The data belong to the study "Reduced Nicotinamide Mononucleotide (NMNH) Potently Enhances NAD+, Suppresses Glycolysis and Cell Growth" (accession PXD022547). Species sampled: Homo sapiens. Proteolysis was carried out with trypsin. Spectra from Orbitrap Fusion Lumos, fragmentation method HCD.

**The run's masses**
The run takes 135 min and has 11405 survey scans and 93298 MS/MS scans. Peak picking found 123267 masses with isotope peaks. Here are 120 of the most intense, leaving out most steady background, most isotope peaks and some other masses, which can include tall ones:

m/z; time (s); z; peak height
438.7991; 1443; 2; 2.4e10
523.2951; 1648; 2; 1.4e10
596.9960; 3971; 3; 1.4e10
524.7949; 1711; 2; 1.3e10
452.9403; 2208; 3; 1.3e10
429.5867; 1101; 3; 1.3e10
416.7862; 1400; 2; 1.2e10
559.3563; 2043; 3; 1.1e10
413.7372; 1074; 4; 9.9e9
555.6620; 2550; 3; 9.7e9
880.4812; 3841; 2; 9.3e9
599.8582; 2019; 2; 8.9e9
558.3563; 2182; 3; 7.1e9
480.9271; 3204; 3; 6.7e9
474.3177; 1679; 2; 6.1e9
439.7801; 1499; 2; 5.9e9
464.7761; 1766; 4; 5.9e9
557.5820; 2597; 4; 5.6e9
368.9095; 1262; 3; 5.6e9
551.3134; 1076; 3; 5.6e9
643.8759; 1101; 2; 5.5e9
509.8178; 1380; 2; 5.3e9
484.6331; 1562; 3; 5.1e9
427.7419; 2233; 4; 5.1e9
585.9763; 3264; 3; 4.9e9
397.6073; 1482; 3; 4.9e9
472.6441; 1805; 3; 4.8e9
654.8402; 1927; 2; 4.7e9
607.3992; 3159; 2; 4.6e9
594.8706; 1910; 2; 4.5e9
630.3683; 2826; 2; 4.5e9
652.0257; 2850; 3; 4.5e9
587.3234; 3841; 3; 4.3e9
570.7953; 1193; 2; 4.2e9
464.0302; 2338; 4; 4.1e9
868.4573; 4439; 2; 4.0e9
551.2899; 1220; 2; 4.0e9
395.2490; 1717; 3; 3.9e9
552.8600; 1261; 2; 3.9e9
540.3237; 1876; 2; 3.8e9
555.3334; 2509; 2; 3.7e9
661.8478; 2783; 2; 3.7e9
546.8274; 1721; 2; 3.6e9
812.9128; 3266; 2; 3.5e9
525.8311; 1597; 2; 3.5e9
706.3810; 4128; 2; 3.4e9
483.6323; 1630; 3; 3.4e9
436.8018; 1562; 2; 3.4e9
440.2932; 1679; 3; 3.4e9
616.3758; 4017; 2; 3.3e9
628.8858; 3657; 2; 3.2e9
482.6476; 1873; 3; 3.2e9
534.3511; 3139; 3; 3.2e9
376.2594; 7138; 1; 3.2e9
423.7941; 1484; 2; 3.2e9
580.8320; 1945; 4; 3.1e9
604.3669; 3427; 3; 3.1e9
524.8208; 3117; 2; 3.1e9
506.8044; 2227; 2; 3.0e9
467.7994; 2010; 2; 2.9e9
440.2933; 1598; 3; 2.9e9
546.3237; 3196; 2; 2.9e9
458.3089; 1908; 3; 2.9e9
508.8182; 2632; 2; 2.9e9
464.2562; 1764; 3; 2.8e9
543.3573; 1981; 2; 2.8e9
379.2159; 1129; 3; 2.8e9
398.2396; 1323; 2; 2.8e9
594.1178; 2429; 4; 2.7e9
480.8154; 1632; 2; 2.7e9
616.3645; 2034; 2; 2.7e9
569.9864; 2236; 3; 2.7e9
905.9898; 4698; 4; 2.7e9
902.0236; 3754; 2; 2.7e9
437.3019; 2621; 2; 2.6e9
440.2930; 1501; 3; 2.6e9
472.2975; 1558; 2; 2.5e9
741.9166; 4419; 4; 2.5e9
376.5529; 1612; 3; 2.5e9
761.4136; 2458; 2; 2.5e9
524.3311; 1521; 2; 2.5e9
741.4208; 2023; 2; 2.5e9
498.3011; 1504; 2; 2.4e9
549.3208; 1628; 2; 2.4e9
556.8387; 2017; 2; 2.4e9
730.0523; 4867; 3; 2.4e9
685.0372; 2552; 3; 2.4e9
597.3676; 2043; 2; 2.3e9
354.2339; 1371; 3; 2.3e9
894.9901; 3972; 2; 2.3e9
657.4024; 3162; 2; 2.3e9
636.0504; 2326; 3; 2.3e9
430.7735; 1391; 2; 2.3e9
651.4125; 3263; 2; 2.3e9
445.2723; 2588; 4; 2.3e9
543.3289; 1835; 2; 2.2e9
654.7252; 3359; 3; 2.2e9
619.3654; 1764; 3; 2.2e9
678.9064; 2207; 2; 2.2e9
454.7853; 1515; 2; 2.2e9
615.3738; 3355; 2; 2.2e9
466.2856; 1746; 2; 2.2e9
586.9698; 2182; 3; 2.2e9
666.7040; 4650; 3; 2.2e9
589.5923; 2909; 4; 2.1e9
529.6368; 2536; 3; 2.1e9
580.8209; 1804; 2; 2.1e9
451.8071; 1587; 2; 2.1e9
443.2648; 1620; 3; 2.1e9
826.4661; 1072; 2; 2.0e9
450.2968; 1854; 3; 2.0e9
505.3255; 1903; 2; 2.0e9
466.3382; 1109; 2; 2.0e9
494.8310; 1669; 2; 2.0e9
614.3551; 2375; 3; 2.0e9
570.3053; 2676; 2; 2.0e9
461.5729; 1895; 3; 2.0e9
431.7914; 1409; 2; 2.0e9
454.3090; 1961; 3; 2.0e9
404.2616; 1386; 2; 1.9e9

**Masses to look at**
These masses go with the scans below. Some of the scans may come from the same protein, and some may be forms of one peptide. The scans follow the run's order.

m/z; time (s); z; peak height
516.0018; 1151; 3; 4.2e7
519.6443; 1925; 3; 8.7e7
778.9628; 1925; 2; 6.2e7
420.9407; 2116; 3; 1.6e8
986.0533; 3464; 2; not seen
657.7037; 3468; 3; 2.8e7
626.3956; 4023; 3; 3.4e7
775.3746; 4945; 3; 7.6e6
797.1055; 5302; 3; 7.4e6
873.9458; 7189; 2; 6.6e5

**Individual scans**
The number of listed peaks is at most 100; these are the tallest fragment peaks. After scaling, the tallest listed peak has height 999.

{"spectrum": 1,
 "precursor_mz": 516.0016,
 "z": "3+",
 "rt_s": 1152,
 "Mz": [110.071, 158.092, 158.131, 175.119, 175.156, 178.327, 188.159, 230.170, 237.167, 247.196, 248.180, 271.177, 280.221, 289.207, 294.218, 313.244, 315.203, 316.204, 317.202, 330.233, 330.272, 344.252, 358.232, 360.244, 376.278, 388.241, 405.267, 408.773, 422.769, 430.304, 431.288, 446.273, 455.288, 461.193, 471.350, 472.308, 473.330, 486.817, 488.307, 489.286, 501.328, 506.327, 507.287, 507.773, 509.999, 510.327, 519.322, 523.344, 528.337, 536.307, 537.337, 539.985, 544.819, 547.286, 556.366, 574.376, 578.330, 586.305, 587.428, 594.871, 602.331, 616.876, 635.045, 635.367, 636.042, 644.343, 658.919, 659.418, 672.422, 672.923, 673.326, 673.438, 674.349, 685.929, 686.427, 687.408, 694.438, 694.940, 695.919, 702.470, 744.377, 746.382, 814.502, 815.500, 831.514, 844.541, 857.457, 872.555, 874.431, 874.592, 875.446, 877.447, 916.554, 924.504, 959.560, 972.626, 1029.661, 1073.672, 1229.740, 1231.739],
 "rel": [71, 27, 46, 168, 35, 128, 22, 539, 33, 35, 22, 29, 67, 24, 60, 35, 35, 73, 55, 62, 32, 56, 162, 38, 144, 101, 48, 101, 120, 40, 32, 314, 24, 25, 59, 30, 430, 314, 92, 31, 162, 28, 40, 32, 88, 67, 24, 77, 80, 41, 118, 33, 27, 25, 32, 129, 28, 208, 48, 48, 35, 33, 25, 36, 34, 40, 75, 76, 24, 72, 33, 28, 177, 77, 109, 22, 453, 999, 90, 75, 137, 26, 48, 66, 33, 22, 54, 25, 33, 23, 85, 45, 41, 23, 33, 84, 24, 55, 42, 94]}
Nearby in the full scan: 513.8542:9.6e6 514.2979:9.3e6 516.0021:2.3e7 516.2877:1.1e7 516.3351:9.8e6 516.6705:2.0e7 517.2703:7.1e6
Plausible peptides: none found

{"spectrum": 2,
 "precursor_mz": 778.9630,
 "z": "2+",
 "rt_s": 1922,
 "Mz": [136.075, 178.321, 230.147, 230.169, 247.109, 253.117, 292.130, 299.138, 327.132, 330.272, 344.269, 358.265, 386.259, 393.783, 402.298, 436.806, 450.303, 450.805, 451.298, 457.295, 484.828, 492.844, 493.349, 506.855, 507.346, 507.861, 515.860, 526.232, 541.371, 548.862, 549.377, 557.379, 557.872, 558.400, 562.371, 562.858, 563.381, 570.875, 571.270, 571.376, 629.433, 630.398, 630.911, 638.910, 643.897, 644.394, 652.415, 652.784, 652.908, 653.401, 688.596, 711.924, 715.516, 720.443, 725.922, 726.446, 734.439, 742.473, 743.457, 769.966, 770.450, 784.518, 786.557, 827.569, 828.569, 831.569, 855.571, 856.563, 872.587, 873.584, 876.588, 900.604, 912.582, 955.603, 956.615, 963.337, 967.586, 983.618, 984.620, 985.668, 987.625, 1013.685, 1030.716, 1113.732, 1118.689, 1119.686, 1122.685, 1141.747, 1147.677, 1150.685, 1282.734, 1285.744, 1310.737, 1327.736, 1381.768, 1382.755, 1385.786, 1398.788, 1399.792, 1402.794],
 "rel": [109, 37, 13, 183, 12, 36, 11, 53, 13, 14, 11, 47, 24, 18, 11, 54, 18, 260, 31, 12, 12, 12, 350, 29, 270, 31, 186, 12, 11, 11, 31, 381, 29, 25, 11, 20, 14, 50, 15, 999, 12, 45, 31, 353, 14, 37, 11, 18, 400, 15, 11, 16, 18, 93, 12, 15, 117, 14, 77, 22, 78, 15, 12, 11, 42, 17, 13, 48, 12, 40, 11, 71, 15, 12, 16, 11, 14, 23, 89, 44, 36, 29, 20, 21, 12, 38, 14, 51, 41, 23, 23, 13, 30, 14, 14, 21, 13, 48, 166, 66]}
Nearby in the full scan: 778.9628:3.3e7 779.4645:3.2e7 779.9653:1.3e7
Plausible peptides:
1. [TMT6plex]-KK[TMT6plex]ANLQYYA: more likely than not, 70%
Marked peaks: imm Y (136.075); intact tag (230.169); y2 (253.117); internal QY (292.130); internal YY-CO (299.138); internal YY (327.132); a1 (330.272); b1 (358.265); b4(2+) (450.805); b5(2+) (507.346); y4-H2O (526.232); b6-H2O(2+) (562.371); b6-NH3(2+) (562.858); b6(2+) (571.376); b7-H2O(2+) (643.897); b7-NH3(2+) (644.394); b7(2+) (652.908); b2 (715.516); b8-NH3(2+) (725.922); b8(2+) (734.439); p-NH3(2+) (770.450); b3 (786.557); b4 (900.604); b5 (1013.685); b6 (1141.747)

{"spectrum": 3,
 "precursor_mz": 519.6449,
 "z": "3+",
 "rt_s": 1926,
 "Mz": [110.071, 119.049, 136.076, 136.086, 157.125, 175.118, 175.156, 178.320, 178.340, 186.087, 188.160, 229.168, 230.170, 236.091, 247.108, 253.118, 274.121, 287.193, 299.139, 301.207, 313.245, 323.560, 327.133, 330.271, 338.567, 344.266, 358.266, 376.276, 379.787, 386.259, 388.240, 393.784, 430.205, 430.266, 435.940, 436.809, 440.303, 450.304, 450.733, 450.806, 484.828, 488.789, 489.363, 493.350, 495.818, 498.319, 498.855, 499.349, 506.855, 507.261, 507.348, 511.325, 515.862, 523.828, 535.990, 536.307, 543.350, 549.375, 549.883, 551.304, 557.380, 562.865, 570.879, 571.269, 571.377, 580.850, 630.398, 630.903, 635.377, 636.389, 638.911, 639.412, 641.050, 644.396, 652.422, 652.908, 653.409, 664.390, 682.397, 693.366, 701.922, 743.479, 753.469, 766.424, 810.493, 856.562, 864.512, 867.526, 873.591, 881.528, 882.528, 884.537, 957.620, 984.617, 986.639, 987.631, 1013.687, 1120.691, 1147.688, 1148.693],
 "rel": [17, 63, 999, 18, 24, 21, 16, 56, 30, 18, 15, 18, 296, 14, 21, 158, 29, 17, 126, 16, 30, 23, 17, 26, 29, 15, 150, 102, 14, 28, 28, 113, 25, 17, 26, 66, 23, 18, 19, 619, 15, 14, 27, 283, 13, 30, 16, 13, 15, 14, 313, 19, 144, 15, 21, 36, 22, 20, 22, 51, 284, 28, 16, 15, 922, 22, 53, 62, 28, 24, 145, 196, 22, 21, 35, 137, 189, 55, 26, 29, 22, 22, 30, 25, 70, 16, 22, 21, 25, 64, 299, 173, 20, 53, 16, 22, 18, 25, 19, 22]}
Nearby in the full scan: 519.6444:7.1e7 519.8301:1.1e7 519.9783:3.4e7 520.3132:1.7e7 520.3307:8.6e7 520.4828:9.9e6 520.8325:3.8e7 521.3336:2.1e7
Plausible peptides:
1. [TMT6plex]-KK[TMT6plex]ANLQYYA: about even, 55%
Marked peaks: imm Y (136.076); internal AN (186.087); intact tag (230.170); y2 (253.118); internal YY-CO (299.139); internal YY (327.133); a1 (330.271); b1 (358.266); b3(2+) (393.784); b4(2+) (450.806); b5(2+) (507.348); b6-NH3(2+) (562.865); b6(2+) (571.377); b7-NH3(2+) (644.396); b7(2+) (652.908); b7(2+) isotope (653.409); b5 (1013.687)

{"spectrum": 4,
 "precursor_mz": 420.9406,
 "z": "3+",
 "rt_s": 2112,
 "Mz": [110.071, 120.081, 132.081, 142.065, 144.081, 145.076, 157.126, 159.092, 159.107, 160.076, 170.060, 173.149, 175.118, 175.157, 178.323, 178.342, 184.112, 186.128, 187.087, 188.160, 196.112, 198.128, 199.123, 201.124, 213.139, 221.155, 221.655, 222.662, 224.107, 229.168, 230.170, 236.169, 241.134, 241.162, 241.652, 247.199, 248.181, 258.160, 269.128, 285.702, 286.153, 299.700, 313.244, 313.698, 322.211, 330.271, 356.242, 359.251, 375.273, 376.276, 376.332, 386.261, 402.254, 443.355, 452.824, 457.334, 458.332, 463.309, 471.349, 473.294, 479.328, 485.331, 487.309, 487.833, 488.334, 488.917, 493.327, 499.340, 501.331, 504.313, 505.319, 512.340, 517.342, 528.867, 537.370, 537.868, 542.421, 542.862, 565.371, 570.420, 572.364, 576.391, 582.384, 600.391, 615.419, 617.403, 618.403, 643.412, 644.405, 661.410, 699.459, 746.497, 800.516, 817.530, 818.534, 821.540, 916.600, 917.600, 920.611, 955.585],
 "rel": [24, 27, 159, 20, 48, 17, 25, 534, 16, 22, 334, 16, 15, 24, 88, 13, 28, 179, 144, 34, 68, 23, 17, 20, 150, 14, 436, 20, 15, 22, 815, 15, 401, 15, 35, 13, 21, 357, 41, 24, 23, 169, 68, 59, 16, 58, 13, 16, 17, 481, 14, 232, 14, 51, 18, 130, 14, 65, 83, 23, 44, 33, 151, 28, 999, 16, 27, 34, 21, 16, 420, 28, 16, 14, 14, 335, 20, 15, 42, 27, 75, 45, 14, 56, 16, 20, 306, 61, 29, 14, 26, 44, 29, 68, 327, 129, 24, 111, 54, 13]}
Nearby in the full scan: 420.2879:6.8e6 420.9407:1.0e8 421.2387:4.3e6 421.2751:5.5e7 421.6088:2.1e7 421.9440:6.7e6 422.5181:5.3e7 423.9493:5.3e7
Plausible peptides: unidentified

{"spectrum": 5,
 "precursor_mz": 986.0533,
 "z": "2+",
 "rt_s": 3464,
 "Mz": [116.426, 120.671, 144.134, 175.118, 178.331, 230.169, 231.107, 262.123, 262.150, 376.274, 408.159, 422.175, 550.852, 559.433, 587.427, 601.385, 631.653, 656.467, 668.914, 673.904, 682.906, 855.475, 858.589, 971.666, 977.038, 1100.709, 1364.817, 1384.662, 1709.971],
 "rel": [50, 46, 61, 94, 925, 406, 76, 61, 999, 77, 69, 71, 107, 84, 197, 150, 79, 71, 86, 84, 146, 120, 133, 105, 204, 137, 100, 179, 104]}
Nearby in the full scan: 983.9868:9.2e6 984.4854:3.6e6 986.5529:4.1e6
Plausible peptides:
1. [TMT6plex]-K[TMT6plex]SAIIETYVMDSR: almost certain, 99%
Marked peaks: y1 (175.118); intact tag (230.169); y2 (262.150); b6(2+) (550.852); a1 (559.433); b1 (587.427); b7(2+) (601.385); b8-H2O(2+) (673.904); b8(2+) (682.906); b11(2+) (855.475); b4 (858.589); b5 (971.666); p-H2O(2+) (977.038); b6 (1100.709); b8 (1364.817); y12 (1384.662); b11 (1709.971)

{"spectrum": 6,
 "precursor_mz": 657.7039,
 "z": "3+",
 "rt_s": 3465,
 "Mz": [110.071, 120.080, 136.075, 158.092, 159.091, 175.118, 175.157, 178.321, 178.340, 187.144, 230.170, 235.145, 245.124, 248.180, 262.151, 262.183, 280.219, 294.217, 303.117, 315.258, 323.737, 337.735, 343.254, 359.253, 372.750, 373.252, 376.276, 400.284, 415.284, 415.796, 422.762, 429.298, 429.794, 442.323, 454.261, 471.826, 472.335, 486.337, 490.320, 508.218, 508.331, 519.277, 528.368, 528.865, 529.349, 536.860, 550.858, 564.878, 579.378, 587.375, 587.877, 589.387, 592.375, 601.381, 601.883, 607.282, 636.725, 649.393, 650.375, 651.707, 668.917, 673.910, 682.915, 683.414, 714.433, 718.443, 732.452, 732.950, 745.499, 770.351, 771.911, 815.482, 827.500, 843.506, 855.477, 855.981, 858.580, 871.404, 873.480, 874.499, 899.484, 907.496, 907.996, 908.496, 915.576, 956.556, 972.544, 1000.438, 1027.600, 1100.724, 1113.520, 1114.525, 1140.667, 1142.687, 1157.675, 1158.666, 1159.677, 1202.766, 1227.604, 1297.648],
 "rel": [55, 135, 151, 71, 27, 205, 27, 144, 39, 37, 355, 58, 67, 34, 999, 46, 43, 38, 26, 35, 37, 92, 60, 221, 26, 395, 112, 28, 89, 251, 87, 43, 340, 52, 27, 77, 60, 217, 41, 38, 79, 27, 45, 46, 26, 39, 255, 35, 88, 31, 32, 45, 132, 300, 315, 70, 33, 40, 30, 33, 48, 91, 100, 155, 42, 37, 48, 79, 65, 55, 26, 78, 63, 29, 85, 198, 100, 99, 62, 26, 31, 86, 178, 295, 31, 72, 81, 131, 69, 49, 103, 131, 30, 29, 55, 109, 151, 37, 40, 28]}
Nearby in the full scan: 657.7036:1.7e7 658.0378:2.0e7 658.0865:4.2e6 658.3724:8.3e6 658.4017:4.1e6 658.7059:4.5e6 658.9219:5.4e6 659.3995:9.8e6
Same neutral mass as scan 5, at another charge and at about the same time. The peaks in common include scan 5's b4, b6(2+), b7(2+), b8(2+), b11(2+), y1 and y2.
Plausible peptides:
1. [TMT6plex]-K[TMT6plex]SAIIETYVMDSR: almost certain, 99%
Marked peaks: imm Y (136.075); y1-NH3 (158.092); y1 (175.118); intact tag (230.170); y2-NH3 (245.124); y2 (262.151); b1(2+) (294.217); b2(2+) (337.735); b3(2+) (373.252); b4(2+) (429.794); b5(2+) (486.337); y4 (508.218); b6(2+) (550.858); b7-H2O(2+) (592.375); b7(2+) (601.381); b7(2+) isotope (601.883); y5 (607.282); p-H2O(3+) (651.707); b8-H2O(2+) (673.910); b8(2+) (682.915); b8(2+) isotope (683.414); b9(2+) (732.452); b9(2+) isotope (732.950); b3 (745.499); y6 (770.351); b11(2+) (855.477); b4 (858.580); y7 (871.404); y8 (1000.438); y9 (1113.520); y9 isotope (1114.525); y11 (1297.648)

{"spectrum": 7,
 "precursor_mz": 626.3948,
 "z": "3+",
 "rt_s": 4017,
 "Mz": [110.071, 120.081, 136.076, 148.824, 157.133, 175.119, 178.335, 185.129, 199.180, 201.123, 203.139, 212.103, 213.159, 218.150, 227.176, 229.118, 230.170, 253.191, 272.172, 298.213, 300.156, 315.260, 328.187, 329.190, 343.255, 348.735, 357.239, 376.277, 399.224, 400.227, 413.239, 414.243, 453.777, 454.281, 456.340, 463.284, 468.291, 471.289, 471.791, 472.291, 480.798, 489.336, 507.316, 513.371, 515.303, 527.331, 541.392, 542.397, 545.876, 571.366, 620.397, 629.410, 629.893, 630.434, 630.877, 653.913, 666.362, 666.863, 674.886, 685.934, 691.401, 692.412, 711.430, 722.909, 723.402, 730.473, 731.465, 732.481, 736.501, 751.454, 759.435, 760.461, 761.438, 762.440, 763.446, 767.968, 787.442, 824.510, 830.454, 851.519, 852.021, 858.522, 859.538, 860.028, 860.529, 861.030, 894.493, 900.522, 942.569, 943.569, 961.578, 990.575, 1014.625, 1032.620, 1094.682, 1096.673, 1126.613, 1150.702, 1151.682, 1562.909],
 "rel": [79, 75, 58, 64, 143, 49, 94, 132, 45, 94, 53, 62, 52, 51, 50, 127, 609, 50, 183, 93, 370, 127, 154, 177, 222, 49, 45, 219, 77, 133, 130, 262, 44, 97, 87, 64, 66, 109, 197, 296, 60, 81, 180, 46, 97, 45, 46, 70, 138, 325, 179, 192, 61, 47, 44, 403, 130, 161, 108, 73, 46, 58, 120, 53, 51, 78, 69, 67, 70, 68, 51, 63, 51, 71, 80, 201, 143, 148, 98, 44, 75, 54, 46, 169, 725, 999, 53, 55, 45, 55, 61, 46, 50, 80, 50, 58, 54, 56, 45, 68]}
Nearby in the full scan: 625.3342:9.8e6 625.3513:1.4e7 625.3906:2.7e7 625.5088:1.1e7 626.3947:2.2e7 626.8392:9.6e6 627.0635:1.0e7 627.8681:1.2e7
Plausible peptides:
1. [TMT6plex]-LLDSEIK[TMT6plex]IMK[TMT6plex]: almost certain, 99%
Marked peaks: intact tag (230.170); a1 (315.260); b1 (343.255); y1 (376.277); b2 (456.340); y4(2+) (489.336); y2 (507.316); y5(2+) (545.876); b3 (571.366); y3 (620.397); y7(2+) (653.913); b8(2+) (685.934); y8(2+) (711.430); b9(2+) (751.454); y9(2+) (767.968); b5 (787.442); b6 (900.522)

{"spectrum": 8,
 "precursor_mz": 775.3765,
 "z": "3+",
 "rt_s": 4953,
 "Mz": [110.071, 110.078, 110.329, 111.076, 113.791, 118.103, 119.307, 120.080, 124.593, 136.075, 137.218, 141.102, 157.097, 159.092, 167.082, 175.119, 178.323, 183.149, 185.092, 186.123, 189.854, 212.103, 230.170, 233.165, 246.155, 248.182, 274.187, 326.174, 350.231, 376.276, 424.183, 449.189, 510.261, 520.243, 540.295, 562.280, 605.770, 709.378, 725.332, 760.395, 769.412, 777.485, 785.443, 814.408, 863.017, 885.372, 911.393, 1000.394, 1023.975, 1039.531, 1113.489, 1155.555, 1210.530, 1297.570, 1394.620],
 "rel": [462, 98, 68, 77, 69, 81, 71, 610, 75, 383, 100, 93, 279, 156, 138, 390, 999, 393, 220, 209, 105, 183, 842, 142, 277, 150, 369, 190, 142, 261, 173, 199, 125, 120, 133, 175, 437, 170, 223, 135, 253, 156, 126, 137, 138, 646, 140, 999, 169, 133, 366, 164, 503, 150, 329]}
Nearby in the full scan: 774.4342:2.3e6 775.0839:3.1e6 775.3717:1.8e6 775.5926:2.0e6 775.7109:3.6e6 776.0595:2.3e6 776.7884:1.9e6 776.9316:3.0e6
Plausible peptides: no reliable match

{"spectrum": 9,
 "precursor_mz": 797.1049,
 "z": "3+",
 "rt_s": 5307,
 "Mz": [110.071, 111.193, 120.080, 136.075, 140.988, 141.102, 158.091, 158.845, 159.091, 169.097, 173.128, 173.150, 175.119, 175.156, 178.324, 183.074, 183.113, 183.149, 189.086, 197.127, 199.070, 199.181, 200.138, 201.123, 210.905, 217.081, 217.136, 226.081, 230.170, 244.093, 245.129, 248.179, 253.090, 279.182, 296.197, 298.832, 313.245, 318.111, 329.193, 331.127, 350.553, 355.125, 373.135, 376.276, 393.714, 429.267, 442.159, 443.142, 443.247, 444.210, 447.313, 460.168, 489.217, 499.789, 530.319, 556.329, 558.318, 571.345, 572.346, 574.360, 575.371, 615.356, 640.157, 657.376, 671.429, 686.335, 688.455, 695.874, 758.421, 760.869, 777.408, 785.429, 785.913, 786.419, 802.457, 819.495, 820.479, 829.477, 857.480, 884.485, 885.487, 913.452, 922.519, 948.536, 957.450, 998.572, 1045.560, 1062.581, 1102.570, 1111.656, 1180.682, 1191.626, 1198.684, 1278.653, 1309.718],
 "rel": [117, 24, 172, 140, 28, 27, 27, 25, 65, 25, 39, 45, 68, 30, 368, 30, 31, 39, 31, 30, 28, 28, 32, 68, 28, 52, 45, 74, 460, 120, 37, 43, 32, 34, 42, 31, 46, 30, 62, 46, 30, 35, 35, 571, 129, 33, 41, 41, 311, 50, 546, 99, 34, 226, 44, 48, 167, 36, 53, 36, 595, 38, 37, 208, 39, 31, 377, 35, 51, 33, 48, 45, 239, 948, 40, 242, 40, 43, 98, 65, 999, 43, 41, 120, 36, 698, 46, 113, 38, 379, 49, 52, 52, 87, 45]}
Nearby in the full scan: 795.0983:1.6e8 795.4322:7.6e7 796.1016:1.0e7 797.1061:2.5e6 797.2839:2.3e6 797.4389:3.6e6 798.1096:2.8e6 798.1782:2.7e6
Plausible peptides:
1. [TMT6plex]-AQEVEVLLSENEMLQAK[TMT6plex]: almost certain, 99%
Marked peaks: internal LS-CO (173.128); internal LS-H2O (183.113); internal SE-CO (189.086); internal SE-H2O (199.070); internal LS (201.123); internal SE (217.081); internal EN-H2O (226.081); intact tag (230.170); internal EN (244.093); internal SEN (331.127); internal ENE-H2O (355.125); internal ENE (373.135); y1 (376.276); b2 (429.267); internal LLSE (443.247); internal LSEN (444.210); y2 (447.313); internal SENE (460.168); a3 (530.319); y3 (575.371); b4 (657.376); y4-NH3 (671.429); y4 (688.455); a5 (758.421); b5 (786.419); y12(2+) (802.457); y5 (819.495); b6 (885.487); y6 (948.536); b7 (998.572); y7-NH3 (1045.560); y7 (1062.581); b8 (1111.656); b9-H2O (1180.682); y8 (1191.626); b9 (1198.684); y9 (1278.653); b10-H2O (1309.718)

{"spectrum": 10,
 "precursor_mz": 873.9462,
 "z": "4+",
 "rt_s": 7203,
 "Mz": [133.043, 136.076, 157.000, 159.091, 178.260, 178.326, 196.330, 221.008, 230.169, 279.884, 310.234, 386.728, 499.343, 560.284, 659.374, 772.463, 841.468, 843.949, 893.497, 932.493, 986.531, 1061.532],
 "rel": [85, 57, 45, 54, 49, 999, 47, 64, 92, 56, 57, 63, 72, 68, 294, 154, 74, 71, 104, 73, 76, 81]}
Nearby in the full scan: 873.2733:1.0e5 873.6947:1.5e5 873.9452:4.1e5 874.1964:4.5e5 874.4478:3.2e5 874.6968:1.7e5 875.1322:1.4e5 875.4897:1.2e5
Plausible peptides: not identified

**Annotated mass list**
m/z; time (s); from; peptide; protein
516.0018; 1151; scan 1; not assigned; -
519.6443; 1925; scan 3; [TMT6plex]-KK[TMT6plex]ANLQYYA (uncertain); PSMC3, if the peptide is right
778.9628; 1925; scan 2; [TMT6plex]-KK[TMT6plex]ANLQYYA (uncertain); PSMC3, if the peptide is right
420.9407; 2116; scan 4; not assigned; -
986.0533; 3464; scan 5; [TMT6plex]-K[TMT6plex]SAIIETYVMDSR; GRIPAP1
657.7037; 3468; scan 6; [TMT6plex]-K[TMT6plex]SAIIETYVMDSR; GRIPAP1
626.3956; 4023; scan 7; [TMT6plex]-LLDSEIK[TMT6plex]IMK[TMT6plex]; PSMC3
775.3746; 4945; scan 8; not assigned; -
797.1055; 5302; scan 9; [TMT6plex]-AQEVEVLLSENEMLQAK[TMT6plex]; GRIPAP1
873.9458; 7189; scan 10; not assigned; -

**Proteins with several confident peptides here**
- Scans 5, 6 and 9: 2 peptides of GRIP1-associated protein 1 (GRIPAP1, Q4V328). These scans cover residues 65-81 and 746-758 of its 841 residues.